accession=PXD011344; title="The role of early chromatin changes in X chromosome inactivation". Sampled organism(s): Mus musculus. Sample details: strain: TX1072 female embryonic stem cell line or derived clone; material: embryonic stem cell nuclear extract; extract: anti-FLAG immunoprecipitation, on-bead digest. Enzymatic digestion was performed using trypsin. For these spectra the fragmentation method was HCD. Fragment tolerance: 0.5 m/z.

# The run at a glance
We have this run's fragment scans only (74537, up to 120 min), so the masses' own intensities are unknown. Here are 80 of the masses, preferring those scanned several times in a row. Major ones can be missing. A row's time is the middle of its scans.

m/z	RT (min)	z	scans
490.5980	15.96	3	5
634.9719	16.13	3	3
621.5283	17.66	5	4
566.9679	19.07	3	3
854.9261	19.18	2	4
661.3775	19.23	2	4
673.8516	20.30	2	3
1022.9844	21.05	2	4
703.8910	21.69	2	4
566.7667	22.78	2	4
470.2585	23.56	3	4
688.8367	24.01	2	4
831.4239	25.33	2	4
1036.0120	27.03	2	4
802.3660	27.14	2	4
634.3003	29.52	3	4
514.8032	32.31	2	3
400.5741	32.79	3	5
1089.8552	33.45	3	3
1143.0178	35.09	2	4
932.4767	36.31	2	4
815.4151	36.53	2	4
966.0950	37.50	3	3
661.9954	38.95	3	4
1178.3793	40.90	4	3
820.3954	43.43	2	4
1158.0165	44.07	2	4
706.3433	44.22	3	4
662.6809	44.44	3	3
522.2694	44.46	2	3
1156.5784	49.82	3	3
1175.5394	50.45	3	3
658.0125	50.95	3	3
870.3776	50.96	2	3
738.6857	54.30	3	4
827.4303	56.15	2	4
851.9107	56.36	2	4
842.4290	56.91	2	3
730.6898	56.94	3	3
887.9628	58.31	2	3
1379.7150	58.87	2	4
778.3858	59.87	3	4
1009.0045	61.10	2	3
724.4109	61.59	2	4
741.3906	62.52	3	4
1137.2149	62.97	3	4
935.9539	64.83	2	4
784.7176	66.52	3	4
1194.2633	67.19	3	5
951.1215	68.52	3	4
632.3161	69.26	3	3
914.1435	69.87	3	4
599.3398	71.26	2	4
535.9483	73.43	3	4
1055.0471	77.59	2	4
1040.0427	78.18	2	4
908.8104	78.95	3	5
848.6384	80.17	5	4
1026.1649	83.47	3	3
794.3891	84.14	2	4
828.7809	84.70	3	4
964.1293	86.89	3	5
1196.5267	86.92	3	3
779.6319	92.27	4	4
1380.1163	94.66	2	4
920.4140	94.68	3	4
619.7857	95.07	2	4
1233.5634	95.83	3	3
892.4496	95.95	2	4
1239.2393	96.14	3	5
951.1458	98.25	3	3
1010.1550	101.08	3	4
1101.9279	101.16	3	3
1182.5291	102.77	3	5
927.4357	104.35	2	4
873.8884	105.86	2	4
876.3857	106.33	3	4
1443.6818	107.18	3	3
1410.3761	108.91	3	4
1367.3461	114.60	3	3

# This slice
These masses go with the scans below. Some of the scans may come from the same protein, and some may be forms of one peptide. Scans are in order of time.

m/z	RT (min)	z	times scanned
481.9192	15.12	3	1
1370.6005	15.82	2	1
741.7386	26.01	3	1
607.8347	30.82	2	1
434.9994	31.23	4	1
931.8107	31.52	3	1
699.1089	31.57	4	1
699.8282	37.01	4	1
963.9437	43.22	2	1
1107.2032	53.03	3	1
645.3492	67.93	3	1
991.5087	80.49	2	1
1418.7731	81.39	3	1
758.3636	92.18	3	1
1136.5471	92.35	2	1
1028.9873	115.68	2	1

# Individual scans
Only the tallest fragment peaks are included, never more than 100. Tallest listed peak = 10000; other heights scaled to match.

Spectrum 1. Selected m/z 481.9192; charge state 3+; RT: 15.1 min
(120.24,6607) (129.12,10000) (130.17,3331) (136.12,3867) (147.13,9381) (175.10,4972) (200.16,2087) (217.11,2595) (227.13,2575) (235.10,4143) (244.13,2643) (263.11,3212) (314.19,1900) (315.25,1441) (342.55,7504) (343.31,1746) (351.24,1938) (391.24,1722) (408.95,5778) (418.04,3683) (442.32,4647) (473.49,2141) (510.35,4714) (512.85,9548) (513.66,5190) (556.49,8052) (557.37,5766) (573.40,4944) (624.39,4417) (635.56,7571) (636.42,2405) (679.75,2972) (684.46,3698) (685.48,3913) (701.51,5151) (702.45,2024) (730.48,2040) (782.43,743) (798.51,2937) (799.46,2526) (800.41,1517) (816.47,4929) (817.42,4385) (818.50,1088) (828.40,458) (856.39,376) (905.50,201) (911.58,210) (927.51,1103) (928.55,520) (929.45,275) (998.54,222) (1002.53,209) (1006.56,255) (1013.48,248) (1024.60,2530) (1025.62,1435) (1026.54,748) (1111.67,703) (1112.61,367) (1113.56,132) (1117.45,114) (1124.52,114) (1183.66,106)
Match: SSSASPELKDGLPR
Reliability: 99%
Protein: Serine/arginine repetitive matrix protein 2 (Srrm2, Q8BTI8)
Assigned peaks: 147.13 -> a(2)+, 175.10 -> b(2)+ or y(1)+, 244.13 -> b(3)-H2O+, 342.55 -> y(9)+++, 391.24 -> y(7)-NH3++ or y(7)-H2O++, 442.32 -> y(4)+, 512.85 -> y(9)++, 556.49 -> y(10)++, 557.37 -> y(5)+, 635.56 -> y(12)++ or b(13)++, 685.48 -> y(6)+, 798.51 -> y(7)+, 927.51 -> y(8)+, 928.55 -> y(8)+ iso1, 1002.53 -> b(10)+, 1006.56 -> y(9)-H2O+, 1024.60 -> y(9)+, 1025.62 -> y(9)+ iso1, 1111.67 -> y(10)+, 1112.61 -> y(10)+ iso1

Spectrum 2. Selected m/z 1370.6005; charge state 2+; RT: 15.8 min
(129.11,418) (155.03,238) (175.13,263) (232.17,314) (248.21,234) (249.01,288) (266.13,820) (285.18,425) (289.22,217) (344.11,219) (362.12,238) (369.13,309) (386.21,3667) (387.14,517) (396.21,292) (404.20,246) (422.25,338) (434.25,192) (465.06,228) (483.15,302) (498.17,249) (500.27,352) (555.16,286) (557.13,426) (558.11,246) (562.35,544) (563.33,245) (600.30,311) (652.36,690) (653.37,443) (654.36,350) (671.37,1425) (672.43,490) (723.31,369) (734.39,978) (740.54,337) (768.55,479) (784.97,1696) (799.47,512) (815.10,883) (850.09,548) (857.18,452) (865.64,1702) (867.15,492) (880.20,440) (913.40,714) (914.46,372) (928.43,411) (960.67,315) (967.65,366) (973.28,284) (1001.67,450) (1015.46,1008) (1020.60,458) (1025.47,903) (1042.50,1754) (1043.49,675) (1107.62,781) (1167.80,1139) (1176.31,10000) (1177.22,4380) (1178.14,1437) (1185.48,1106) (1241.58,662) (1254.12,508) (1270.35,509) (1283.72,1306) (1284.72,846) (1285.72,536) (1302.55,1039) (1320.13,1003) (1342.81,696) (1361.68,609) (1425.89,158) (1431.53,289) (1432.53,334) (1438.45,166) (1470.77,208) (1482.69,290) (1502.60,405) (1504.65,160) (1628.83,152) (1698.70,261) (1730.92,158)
Match: AGGVEQEQNEPVAEGTESQENGNPGGR
Reliability: 99%
Protein: Homeobox protein Rhox5 (Rhox5, P52651)
Assigned peaks: 129.11 -> b(2)+, 175.13 -> y(1)+, 232.17 -> y(2)+, 285.18 -> b(4)+, 289.22 -> y(3)+, 369.13 -> y(4)-NH3+, 386.21 -> y(4)+, 387.14 -> y(4)+ iso1, 396.21 -> b(5)-H2O+, 483.15 -> y(5)-NH3+, 500.27 -> y(5)+, 671.37 -> y(7)+ or b(7)+, 799.47 -> b(8)+, 850.09 -> y(17)++, 913.40 -> b(9)+, 928.43 -> y(9)+, 1015.46 -> y(10)+, 1025.47 -> b(10)-NH3+, 1042.50 -> b(10)+, 1043.49 -> b(10)+ iso1, 1302.55 -> y(13)+, 1361.68 -> p-H2O++, 1431.53 -> y(14)+, 1502.60 -> y(15)+, 1698.70 -> y(17)+

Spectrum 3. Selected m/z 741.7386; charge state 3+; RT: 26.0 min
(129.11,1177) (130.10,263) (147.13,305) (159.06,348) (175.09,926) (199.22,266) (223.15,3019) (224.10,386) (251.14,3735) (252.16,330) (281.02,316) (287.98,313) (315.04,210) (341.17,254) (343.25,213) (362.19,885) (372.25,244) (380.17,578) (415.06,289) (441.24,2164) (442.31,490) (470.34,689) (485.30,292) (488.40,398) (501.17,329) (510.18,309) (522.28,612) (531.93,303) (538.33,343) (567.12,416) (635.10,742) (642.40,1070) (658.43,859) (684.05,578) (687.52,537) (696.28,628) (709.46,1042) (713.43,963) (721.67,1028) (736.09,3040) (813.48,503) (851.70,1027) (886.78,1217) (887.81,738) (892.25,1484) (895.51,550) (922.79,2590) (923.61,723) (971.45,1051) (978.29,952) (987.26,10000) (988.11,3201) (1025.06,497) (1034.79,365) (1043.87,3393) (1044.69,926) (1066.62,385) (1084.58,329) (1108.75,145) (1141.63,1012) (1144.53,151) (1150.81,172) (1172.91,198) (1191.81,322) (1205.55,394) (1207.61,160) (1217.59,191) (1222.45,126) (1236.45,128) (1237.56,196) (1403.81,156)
Match: HLEAALVKRPNPDILDHER
Reliability: 99%
Protein: Serine/arginine repetitive matrix protein 2 (Srrm2, Q8BTI8)
Assigned peaks: 175.09 -> y(1)+, 223.15 -> a(2)+, 251.14 -> b(2)+, 362.19 -> b(3)-H2O+, 380.17 -> b(3)+, 441.24 -> y(3)+, 442.31 -> y(3)+ iso1, 522.28 -> b(5)+, 538.33 -> y(4)-H2O+, 658.43 -> y(17)+++, 696.28 -> y(18)+++, 721.67 -> b(13)++, 736.09 -> p-H2O+++, 851.70 -> y(14)++, 886.78 -> y(15)++, 892.25 -> b(16)++, 922.79 -> y(16)++, 978.29 -> y(17)-H2O++, 987.26 -> y(17)++, 1025.06 -> b(18)++, 1043.87 -> y(18)++, 1205.55 -> y(10)+

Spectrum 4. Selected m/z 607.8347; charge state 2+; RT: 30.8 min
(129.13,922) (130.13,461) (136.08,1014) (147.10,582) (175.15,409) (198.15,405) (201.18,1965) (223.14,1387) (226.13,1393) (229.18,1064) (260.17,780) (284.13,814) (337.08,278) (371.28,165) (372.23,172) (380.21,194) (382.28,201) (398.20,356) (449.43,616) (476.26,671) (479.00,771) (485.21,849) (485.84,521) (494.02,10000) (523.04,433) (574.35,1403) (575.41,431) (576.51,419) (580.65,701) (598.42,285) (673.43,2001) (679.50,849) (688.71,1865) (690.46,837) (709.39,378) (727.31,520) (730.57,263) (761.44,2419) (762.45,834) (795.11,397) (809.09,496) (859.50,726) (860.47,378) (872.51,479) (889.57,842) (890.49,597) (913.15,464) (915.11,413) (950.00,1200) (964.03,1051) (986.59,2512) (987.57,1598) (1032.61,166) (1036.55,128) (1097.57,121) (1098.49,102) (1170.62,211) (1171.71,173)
Match: VEPQATISEIK
Reliability: 99%
Protein: Very-long-chain enoyl-CoA reductase (Tecr, Q9CY27)
Assigned peaks: 129.13 -> y(1)-H2O+, 147.10 -> y(1)+, 201.18 -> a(2)+, 229.18 -> b(2)+, 260.17 -> y(2)+, 371.28 -> y(3)-H2O+, 372.23 -> y(3)-NH3+, 476.26 -> y(4)+, 494.02 -> y(9)++, 598.42 -> a(6)+, 673.43 -> y(6)-NH3+, 690.46 -> y(6)+, 761.44 -> y(7)+, 762.45 -> y(7)+ iso1, 872.51 -> y(8)-NH3+, 889.57 -> y(8)+, 890.49 -> y(8)+ iso1, 986.59 -> y(9)+, 987.57 -> y(9)+ iso1, 1097.57 -> y(10)-H2O+, 1098.49 -> y(10)-H2O+ iso1

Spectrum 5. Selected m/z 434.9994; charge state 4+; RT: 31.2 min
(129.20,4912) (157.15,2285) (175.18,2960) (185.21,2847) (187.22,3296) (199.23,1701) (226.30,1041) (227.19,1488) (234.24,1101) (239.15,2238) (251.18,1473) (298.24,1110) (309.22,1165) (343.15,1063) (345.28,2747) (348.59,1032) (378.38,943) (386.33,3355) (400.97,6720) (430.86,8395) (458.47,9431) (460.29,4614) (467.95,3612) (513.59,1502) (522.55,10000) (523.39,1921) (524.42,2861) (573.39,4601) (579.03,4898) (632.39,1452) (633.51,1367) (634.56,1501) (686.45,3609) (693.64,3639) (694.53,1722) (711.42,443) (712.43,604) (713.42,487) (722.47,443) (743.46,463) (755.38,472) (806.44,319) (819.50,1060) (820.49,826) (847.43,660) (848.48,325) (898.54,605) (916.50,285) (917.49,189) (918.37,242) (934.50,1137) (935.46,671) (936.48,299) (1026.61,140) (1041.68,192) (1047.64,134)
Match: HTLTQIKDAIRDGLR
Reliability: 99%
Protein: T-complex protein 1 subunit zeta (Cct6a, P80317)
Assigned peaks: 157.15 -> y(1)-H2O+, 175.18 -> y(1)+, 227.19 -> b(4)++, 239.15 -> b(2)+, 345.28 -> y(3)+, 348.59 -> y(9)+++, 386.33 -> y(10)+++, 400.97 -> y(7)++, 430.86 -> p-H2O++++, 458.47 -> y(8)++, 460.29 -> y(4)+, 513.59 -> y(9)-H2O++, 522.55 -> y(9)++, 579.03 -> y(10)++, 693.64 -> y(12)++, 711.42 -> y(6)-H2O+, 712.43 -> y(6)-NH3+, 898.54 -> y(8)-NH3+

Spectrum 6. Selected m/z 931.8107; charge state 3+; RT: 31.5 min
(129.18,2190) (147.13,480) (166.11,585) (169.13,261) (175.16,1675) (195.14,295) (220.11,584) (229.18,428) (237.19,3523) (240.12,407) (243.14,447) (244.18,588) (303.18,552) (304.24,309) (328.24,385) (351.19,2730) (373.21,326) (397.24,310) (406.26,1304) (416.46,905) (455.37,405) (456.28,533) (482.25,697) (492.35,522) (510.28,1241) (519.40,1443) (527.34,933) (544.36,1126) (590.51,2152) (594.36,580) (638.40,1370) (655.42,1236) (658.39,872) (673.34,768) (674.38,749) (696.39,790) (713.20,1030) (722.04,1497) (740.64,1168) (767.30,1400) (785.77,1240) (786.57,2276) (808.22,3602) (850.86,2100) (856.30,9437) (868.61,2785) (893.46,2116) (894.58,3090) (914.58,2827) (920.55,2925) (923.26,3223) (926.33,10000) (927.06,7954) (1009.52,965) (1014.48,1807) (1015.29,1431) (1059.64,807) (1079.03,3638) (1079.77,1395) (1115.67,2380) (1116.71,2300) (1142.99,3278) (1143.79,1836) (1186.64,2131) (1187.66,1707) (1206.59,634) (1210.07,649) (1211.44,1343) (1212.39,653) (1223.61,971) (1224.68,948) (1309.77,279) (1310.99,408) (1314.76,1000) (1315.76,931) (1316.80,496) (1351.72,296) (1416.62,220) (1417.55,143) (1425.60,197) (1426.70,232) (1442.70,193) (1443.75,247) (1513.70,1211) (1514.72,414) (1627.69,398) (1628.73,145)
Match: LDGSHQELETLKQQAGQEQEKLQR
Reliability: 99%
Protein: Outer kinetochore KNL1 complex subunit ZWINT (Zwint, Q9CQU5)
Assigned peaks: 175.16 -> y(1)+, 229.18 -> b(2)+, 303.18 -> y(2)+, 373.21 -> b(4)+, 416.46 -> y(3)+, 482.25 -> a(5)+, 492.35 -> b(5)-H2O+, 510.28 -> b(5)+, 527.34 -> y(4)-NH3+, 544.36 -> y(4)+, 638.40 -> b(6)+, 655.42 -> y(5)-H2O+, 673.34 -> y(5)+, 722.04 -> y(12)++, 740.64 -> b(13)++, 767.30 -> b(7)+, 785.77 -> y(13)++, 808.22 -> y(20)+++, 868.61 -> b(16)++, 893.46 -> y(15)++, 894.58 -> y(23)+++, 1009.52 -> b(9)+, 1014.48 -> y(17)++, 1079.03 -> y(18)++, 1115.67 -> y(9)+, 1142.99 -> y(19)++, 1186.64 -> y(10)+, 1187.66 -> y(10)+ iso1, 1206.59 -> b(11)-NH3+, 1211.44 -> y(20)++, 1223.61 -> b(11)+, 1314.76 -> y(11)+, 1315.76 -> y(11)+ iso1, 1351.72 -> b(12)+, 1442.70 -> y(12)+

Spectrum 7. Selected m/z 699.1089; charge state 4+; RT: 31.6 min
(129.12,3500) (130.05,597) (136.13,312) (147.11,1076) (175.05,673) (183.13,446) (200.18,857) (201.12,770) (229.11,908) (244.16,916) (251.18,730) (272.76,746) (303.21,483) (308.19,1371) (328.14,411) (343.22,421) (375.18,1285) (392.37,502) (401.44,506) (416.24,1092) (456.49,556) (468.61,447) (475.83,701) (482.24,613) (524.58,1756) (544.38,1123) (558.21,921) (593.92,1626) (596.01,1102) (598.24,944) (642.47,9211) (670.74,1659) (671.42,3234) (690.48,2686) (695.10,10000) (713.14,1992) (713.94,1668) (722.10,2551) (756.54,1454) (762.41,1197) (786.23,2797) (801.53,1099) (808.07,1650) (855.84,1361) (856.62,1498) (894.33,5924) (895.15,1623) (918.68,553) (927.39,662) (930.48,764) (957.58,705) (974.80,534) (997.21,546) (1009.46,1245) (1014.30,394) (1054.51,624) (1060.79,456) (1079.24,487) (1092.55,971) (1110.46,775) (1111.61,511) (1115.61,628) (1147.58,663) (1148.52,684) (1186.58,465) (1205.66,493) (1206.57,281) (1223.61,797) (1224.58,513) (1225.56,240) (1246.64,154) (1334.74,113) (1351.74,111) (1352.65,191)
The same neutral mass as scan 6, at another charge and at about the same time. The peaks in common include that scan's y(4)+, y(9)+, y(10)+, y(12)++, y(13)++, y(17)++, y(20)+++ and y(23)+++.
Match: LDGSHQELETLKQQAGQEQEKLQR
Reliability: 99%
Protein: Outer kinetochore KNL1 complex subunit ZWINT (Zwint, Q9CQU5)
Assigned peaks: 175.05 -> y(1)+, 229.11 -> b(2)+, 272.76 -> y(4)++, 303.21 -> y(2)+, 401.44 -> y(6)++, 416.24 -> y(3)+, 524.58 -> y(13)+++, 544.38 -> y(4)+, 558.21 -> y(9)++, 593.92 -> y(10)++, 596.01 -> y(15)+++, 722.10 -> y(12)++, 762.41 -> y(19)+++, 786.23 -> y(13)++, 801.53 -> y(6)+, 808.07 -> y(20)+++, 855.84 -> y(22)+++, 894.33 -> y(23)+++, 930.48 -> y(7)+, 957.58 -> y(16)++, 997.21 -> b(18)++, 1009.46 -> b(9)+, 1014.30 -> y(17)++, 1092.55 -> b(10)-H2O+, 1110.46 -> b(10)+, 1111.61 -> b(10)+ iso1, 1115.61 -> y(9)+, 1186.58 -> y(10)+, 1205.66 -> b(11)-H2O+, 1223.61 -> b(11)+, 1224.58 -> b(11)+ iso1, 1351.74 -> b(12)+

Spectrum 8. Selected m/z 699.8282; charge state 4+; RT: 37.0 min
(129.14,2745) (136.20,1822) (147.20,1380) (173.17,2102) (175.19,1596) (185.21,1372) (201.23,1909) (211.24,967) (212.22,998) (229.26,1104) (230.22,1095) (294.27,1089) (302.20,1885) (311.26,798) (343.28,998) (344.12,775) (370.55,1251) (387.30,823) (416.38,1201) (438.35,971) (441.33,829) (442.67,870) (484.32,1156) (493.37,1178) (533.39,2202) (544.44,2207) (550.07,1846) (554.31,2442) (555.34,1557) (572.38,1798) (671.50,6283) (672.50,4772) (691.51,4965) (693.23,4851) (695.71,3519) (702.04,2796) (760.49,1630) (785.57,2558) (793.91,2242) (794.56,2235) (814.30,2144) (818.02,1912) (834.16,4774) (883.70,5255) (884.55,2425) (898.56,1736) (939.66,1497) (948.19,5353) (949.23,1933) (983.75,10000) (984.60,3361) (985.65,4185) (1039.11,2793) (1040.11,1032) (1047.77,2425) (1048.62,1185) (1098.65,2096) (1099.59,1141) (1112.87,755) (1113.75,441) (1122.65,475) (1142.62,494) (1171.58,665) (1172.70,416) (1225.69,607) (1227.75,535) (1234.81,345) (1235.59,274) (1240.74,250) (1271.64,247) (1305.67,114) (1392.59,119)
Match: QTVENMQAEVDEQRAKDEAWYQK
Reliability: 99%
Protein: TBC1 domain family member 31 (Tbc1d31, Q6NXY1)
Assigned peaks: 129.14 -> y(1)-H2O+, 136.20 -> imm. Y, 147.20 -> y(1)+, 212.22 -> b(2)-H2O+, 311.26 -> b(3)-H2O+, 416.38 -> b(7)++, 438.35 -> y(3)+, 554.31 -> b(5)-H2O+, 572.38 -> b(5)+, 814.30 -> b(7)-NH3+, 834.16 -> y(13)++, 883.70 -> y(14)++, 948.19 -> y(15)++, 983.75 -> y(16)++, 1047.77 -> y(17)++, 1112.87 -> y(18)++, 1225.69 -> y(20)-H2O++, 1234.81 -> y(20)++

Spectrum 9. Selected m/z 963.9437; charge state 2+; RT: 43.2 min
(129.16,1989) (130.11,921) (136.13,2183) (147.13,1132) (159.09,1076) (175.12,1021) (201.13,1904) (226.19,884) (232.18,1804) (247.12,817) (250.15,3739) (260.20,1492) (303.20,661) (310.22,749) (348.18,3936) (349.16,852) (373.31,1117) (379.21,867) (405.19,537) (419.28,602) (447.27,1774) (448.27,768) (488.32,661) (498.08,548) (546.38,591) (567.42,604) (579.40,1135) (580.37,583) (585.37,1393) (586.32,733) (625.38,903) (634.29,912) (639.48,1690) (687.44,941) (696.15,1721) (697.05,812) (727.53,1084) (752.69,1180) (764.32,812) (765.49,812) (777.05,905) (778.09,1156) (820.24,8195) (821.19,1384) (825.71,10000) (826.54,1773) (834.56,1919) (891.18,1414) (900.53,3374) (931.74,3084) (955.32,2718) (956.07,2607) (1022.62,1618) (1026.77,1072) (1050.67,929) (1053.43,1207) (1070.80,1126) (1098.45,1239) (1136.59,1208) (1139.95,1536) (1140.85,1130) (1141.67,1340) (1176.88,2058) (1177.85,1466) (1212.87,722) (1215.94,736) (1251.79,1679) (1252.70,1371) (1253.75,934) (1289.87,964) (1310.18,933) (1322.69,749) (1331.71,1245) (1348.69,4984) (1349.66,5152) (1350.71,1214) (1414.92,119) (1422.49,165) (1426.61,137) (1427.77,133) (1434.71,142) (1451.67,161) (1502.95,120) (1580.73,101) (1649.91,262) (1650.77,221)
Match: NYPTEWNHMEHDLLK
Reliability: 99%
Protein: TBC1 domain family member 31 (Tbc1d31, Q6NXY1)
Assigned peaks: 129.16 -> y(1)-H2O+, 136.13 -> imm. Y, 147.13 -> y(1)+, 159.09 -> imm. W, 250.15 -> a(2)+, 260.20 -> y(2)+, 373.31 -> y(3)+, 488.32 -> y(4)+, 625.38 -> y(5)+, 777.05 -> y(12)++, 778.09 -> b(12)++, 825.71 -> y(13)++, 834.56 -> b(13)++, 891.18 -> b(14)++, 1022.62 -> y(8)+, 1136.59 -> y(9)+, 1322.69 -> y(10)+, 1422.49 -> b(11)-NH3+, 1434.71 -> y(11)-NH3+, 1451.67 -> y(11)+, 1649.91 -> y(13)+

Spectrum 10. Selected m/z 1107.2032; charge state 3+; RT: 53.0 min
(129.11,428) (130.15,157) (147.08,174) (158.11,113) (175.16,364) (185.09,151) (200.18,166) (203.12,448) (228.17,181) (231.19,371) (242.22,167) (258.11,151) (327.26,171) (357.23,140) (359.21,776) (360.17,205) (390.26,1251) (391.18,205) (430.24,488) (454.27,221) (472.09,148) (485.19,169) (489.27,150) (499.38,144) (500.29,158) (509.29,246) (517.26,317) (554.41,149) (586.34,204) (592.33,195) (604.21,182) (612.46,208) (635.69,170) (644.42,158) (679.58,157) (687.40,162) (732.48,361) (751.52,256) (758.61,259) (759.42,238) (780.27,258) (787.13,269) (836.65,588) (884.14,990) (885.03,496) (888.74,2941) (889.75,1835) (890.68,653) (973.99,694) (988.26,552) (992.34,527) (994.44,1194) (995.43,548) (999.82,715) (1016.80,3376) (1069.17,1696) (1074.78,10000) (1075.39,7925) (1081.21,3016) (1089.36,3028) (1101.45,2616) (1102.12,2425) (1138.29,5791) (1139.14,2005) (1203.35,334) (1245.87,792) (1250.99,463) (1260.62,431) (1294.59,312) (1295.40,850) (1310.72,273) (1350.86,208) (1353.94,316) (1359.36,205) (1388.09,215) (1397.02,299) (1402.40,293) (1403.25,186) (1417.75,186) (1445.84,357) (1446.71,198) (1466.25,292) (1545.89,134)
Match: MVQASSQSLLPPAQDRPRS(+79.97)PVPSAFSDQSR
Reliability: 90%
Protein: Serine/arginine repetitive matrix protein 2 (Srrm2, Q8BTI8)
Assigned peaks: 175.16 -> y(1)+, 203.12 -> a(2)+, 231.19 -> b(2)+, 359.21 -> b(3)+, 360.17 -> b(3)+ iso1, 390.26 -> y(3)+, 391.18 -> y(3)+ iso1, 430.24 -> b(4)+, 517.26 -> b(5)+, 586.34 -> b(6)-H2O+, 732.48 -> b(7)+, 884.14 -> y(15)++, 992.34 -> y(18)-H3PO4++, 994.44 -> y(9)+, 995.43 -> y(9)+ iso1, 1016.80 -> b(19)-H3PO4++ or b(29)-H3PO4+++, 1074.78 -> p-H3PO4+++, 1089.36 -> y(19)++ or y(20)-H3PO4++, 1101.45 -> p-H2O+++, 1138.29 -> y(20)++, 1245.87 -> y(23)-H3PO4++, 1294.59 -> y(23)++, 1310.72 -> b(13)+, 1359.36 -> b(26)-H3PO4++, 1397.02 -> y(26)-H3PO4++, 1402.40 -> y(25)++, 1445.84 -> y(26)++

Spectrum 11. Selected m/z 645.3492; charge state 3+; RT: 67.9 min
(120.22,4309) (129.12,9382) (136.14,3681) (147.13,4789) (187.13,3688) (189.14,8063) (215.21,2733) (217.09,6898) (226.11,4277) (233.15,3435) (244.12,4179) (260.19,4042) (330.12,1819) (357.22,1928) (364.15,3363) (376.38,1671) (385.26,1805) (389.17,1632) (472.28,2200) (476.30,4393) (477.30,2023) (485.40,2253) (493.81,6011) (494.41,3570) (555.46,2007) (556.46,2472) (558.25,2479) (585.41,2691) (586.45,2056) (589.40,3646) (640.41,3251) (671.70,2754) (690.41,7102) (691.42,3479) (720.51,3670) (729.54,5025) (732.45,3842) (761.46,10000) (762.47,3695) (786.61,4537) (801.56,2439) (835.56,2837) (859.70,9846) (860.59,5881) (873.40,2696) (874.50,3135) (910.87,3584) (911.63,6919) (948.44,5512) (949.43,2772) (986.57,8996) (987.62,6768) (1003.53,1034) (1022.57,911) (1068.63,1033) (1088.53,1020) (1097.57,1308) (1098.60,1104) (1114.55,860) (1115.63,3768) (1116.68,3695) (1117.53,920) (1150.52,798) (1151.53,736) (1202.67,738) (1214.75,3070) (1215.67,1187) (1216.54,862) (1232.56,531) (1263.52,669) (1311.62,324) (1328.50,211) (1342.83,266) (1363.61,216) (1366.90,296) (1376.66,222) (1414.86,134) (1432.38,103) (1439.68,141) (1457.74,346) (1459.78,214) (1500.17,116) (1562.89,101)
Against scan 4, this peptide measures about 719.37 Da heavier. The peaks in common include that scan's y(1)+, y(2)+, y(4)+, y(6)+, y(7)+, y(9)+ and y(9)++. Moved by the same mass: that scan's b(2)+ to 948.44 (b(8)+ here).
Match: LCFLDKVEPQATISEIK
Reliability: 99%
Protein: Very-long-chain enoyl-CoA reductase (Tecr, Q9CY27)
Assigned peaks: 120.22 -> imm. F, 129.12 -> y(1)-H2O+, 147.13 -> y(1)+, 189.14 -> a(2)+, 217.09 -> b(2)+, 260.19 -> y(2)+, 364.15 -> b(3)+, 389.17 -> y(3)+, 476.30 -> y(4)+, 493.81 -> y(9)++, 558.25 -> y(10)++, 589.40 -> y(5)+, 671.70 -> y(12)++, 690.41 -> y(6)+, 691.42 -> y(6)+ iso1, 720.51 -> b(6)+ or y(13)-H2O++, 729.54 -> y(13)++, 761.46 -> y(7)+, 762.47 -> y(7)+ iso1, 859.70 -> y(15)++, 910.87 -> y(16)++, 948.44 -> b(8)+, 949.43 -> b(8)+ iso1, 986.57 -> y(9)+, 987.62 -> y(9)+ iso1, 1097.57 -> y(10)-H2O+, 1098.60 -> y(10)-H2O+ iso1, 1115.63 -> y(10)+, 1214.75 -> y(11)+, 1215.67 -> y(11)+ iso1, 1342.83 -> y(12)+, 1457.74 -> y(13)+

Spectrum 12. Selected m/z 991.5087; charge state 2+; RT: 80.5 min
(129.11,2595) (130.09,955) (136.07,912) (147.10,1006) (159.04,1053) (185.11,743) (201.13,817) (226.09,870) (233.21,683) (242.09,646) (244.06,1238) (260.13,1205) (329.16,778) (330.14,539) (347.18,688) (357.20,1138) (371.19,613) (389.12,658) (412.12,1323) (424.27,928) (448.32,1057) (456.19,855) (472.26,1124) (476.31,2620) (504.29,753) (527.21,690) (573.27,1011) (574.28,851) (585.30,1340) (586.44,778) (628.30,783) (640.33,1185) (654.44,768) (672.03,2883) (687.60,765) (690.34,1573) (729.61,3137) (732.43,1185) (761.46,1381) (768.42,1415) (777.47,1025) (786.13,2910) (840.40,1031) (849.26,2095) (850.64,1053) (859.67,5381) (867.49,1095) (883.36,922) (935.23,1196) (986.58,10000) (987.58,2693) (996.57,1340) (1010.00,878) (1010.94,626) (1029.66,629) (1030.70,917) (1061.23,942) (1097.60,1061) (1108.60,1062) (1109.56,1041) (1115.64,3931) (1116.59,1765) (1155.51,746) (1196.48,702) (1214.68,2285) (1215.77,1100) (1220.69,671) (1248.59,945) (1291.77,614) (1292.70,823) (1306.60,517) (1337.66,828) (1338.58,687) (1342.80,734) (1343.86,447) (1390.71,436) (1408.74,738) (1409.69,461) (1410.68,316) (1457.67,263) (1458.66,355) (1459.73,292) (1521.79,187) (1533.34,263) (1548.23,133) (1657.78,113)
Relative to scan 11, the neutral mass is about 47.98 Da heavier. Recurring here: scan 11's y(9)+, y(10)+, y(11)+, y(12)+, y(12)++, y(13)+, y(13)++ and y(15)++. Moved by the same mass, divided by the ion's charge: scan 11's b(3)+ to 412.12, b(8)+ to 996.57, y(16)++ to 935.23.
Match: LC(+47.98)FLDKVEPQATISEIK
Reliability: 85%
Protein: Very-long-chain enoyl-CoA reductase (Tecr, Q9CY27)
Assigned peaks: 129.11 -> y(1)-H2O+, 147.10 -> y(1)+, 260.13 -> y(2)+, 371.19 -> y(3)-H2O+, 389.12 -> y(3)+, 412.12 -> b(3)+, 476.31 -> y(4)+, 640.33 -> b(5)+, 672.03 -> y(12)++, 690.34 -> y(6)+, 729.61 -> y(13)++, 761.46 -> y(7)+, 768.42 -> b(6)+, 786.13 -> y(14)++, 859.67 -> y(15)++, 867.49 -> b(7)+, 935.23 -> y(16)++, 986.58 -> y(9)+, 987.58 -> y(9)+ iso1, 996.57 -> b(8)+, 1097.60 -> y(10)-H2O+, 1115.64 -> y(10)+, 1116.59 -> y(10)+ iso1, 1214.68 -> y(11)+, 1215.77 -> y(11)+ iso1, 1292.70 -> b(11)+, 1342.80 -> y(12)+, 1343.86 -> y(12)+ iso1, 1457.67 -> y(13)+

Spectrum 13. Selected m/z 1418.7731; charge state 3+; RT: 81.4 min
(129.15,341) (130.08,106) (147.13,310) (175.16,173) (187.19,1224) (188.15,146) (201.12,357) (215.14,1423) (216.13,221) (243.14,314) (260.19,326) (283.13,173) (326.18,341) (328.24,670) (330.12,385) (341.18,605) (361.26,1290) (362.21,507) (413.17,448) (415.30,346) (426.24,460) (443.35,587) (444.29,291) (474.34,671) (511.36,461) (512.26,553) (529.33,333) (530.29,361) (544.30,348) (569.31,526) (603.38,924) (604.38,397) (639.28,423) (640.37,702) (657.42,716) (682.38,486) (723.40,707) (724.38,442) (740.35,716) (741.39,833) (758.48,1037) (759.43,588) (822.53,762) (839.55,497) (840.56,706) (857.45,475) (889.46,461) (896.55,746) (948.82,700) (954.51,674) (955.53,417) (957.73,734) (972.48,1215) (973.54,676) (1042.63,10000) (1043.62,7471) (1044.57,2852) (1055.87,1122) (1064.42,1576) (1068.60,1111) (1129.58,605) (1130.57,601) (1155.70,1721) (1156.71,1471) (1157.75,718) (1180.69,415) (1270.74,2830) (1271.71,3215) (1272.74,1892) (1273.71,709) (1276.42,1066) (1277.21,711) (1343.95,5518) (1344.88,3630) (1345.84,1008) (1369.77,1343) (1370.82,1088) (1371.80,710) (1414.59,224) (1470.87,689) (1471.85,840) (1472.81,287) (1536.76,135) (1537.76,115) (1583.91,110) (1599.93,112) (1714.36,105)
Match: unknown

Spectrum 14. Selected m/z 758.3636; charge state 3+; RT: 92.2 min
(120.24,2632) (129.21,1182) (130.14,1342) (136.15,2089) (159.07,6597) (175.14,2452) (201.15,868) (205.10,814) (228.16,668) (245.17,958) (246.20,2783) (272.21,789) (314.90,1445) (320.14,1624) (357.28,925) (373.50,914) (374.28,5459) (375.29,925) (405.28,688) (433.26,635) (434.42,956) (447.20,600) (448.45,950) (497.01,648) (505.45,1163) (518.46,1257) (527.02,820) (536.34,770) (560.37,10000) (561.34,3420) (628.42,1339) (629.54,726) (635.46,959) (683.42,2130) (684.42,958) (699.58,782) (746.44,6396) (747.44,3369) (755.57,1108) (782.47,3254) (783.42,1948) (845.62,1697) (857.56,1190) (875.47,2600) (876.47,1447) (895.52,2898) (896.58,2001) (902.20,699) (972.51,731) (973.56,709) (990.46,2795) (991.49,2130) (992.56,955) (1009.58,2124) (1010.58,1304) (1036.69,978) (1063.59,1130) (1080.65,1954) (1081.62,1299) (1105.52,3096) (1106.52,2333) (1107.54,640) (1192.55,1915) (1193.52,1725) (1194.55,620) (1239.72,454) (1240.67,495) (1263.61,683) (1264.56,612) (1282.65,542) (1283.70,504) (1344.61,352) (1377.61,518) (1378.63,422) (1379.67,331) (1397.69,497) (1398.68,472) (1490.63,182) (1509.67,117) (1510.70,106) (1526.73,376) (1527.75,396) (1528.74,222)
Match: FGDILHVINASDDEWWQAR selected as M+1
Reliability: 90%
Protein: Disks large homolog 1 (Dlg1, Q811D0)
Assigned peaks: 159.07 -> imm. W, 175.14 -> y(1)+, 205.10 -> b(2)+, 228.16 -> y(2)-H2O+, 246.20 -> y(2)+, 320.14 -> b(3)+, 357.28 -> y(3)-NH3+, 374.28 -> y(3)+, 375.29 -> y(3)+ iso1, 405.28 -> a(4)+, 433.26 -> b(4)+, 448.45 -> b(8)++, 505.45 -> b(9)++, 560.37 -> y(4)+, 561.34 -> y(4)+ iso1, 683.42 -> b(6)+, 684.42 -> b(6)+ iso1, 699.58 -> b(13)++, 746.44 -> y(5)+, 747.44 -> y(5)+ iso1, 782.47 -> b(7)+, 783.42 -> b(7)+ iso1, 875.47 -> y(6)+, 876.47 -> y(6)+ iso1, 895.52 -> b(8)+, 896.58 -> b(8)+ iso1, 972.51 -> y(7)-H2O+, 990.46 -> y(7)+, 991.49 -> y(7)+ iso1, 1009.58 -> b(9)+, 1010.58 -> b(9)+ iso1, 1080.65 -> b(10)+, 1081.62 -> b(10)+ iso1, 1105.52 -> y(8)+, 1106.52 -> y(8)+ iso1, 1192.55 -> y(9)+, 1193.52 -> y(9)+ iso1, 1263.61 -> y(10)+, 1264.56 -> y(10)+ iso1, 1282.65 -> b(12)+, 1283.70 -> b(12)+ iso1, 1377.61 -> y(11)+, 1378.63 -> y(11)+ iso1, 1397.69 -> b(13)+, 1398.68 -> b(13)+ iso1, 1490.63 -> y(12)+, 1509.67 -> b(14)-NH3+, 1510.70 -> b(14)-NH3+ iso1, 1526.73 -> b(14)+, 1527.75 -> b(14)+ iso1

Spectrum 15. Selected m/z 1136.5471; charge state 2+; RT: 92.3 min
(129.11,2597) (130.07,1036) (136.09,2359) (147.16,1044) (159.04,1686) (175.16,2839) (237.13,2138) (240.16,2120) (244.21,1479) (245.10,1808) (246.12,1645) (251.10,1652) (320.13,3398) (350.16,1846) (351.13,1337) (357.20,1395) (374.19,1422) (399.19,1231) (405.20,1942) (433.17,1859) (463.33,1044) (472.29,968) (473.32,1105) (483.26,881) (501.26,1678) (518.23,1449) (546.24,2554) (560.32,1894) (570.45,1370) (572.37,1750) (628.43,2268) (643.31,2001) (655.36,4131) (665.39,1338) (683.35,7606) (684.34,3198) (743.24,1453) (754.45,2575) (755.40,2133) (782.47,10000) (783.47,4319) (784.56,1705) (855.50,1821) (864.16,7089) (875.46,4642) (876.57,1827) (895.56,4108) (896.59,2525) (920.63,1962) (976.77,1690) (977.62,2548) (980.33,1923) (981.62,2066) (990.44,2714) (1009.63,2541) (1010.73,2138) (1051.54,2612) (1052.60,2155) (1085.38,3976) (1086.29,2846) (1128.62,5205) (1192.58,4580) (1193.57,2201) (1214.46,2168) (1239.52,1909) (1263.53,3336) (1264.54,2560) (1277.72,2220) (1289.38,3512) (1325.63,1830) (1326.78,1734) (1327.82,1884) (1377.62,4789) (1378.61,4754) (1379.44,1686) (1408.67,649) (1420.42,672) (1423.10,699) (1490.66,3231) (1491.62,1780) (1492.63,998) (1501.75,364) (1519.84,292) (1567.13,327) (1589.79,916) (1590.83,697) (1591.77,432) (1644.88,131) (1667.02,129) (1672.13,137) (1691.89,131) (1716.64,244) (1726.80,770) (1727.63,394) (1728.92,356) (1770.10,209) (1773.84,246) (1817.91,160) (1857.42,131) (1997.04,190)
Match: FGDILHVINASDDEWWQAR
Reliability: 99%
Protein: Disks large homolog 1 (Dlg1, Q811D0)
Assigned peaks: 159.04 -> imm. W, 175.16 -> y(1)+, 320.13 -> b(3)+, 357.20 -> y(3)-NH3+, 374.19 -> y(3)+, 405.20 -> a(4)+, 433.17 -> b(4)+, 518.23 -> a(5)+, 546.24 -> b(5)+, 560.32 -> y(4)+, 655.36 -> a(6)+, 665.39 -> b(6)-H2O+, 683.35 -> b(6)+, 684.34 -> b(6)+ iso1, 754.45 -> a(7)+, 782.47 -> b(7)+, 783.47 -> b(7)+ iso1, 864.16 -> y(14)++, 875.46 -> y(6)+, 876.57 -> y(6)+ iso1, 895.56 -> b(8)+, 896.59 -> b(8)+ iso1, 920.63 -> y(15)++, 981.62 -> a(9)+, 990.44 -> y(7)+, 1009.63 -> b(9)+, 1192.58 -> y(9)+, 1193.57 -> y(9)+ iso1, 1263.53 -> y(10)+, 1264.54 -> y(10)+ iso1, 1377.62 -> y(11)+, 1378.61 -> y(11)+ iso1, 1490.66 -> y(12)+, 1491.62 -> y(12)+ iso1, 1589.79 -> y(13)+, 1590.83 -> y(13)+ iso1, 1726.80 -> y(14)+, 1727.63 -> y(14)+ iso1

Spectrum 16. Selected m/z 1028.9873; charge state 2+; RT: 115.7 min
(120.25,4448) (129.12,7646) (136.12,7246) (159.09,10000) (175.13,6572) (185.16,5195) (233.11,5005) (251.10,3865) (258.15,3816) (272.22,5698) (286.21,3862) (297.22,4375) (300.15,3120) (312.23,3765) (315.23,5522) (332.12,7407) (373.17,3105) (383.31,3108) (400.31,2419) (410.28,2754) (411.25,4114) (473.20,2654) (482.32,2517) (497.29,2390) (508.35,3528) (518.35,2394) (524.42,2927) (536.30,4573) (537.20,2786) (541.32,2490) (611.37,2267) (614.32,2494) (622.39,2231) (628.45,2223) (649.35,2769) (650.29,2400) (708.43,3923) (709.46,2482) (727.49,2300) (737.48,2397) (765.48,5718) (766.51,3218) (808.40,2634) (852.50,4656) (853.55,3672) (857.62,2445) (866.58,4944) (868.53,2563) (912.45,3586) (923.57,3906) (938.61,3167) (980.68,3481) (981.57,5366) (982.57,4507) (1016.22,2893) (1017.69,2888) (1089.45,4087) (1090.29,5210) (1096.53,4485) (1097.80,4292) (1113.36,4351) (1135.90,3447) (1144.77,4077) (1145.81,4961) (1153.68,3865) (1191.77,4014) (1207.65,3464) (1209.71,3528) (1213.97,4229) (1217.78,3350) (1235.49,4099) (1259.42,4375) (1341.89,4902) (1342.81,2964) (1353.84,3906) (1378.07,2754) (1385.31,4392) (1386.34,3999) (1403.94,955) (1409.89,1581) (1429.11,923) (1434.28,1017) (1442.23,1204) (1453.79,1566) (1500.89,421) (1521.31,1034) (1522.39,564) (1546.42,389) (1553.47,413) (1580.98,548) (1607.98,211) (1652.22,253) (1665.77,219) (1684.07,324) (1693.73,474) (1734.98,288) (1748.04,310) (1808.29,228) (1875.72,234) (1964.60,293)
Match: no peptide assigned

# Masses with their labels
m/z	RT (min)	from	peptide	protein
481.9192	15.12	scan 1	SSSASPELKDGLPR	Srrm2
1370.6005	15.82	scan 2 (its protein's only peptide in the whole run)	AGGVEQEQNEPVAEGTESQENGNPGGR	Rhox5 (rests on one peptide)
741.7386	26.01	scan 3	HLEAALVKRPNPDILDHER	Srrm2
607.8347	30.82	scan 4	VEPQATISEIK	Tecr
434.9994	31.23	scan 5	HTLTQIKDAIRDGLR	Cct6a
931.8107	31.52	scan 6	LDGSHQELETLKQQAGQEQEKLQR	Zwint
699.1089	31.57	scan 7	LDGSHQELETLKQQAGQEQEKLQR	Zwint
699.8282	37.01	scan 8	QTVENMQAEVDEQRAKDEAWYQK	Tbc1d31
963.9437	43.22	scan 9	NYPTEWNHMEHDLLK	Tbc1d31
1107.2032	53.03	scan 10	MVQASSQSLLPPAQDRPRS(+79.97)PVPSAFSDQSR	Srrm2
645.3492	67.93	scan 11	LCFLDKVEPQATISEIK	Tecr
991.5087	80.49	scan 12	LC(+47.98)FLDKVEPQATISEIK	Tecr
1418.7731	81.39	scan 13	unknown	-
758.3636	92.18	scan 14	FGDILHVINASDDEWWQAR selected as M+1	Dlg1
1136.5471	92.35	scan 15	FGDILHVINASDDEWWQAR	Dlg1
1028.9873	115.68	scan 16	unknown	-

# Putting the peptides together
- Scans 1, 3 and 10: 3 peptides of Serine/arginine repetitive matrix protein 2 (Srrm2, Q8BTI8). These scans cover residues 44-62, 1376-1389 and 2386-2415 of its 2703 residues.
- Scans 4, 11 and 12: 2 peptides of Very-long-chain enoyl-CoA reductase (Tecr, Q9CY27). These scans cover residues 17-33 of its 308 residues.
- Scans 8 and 9: 2 peptides of TBC1 domain family member 31 (Tbc1d31, Q6NXY1). These scans cover residues 707-729 and 957-971 of its 996 residues.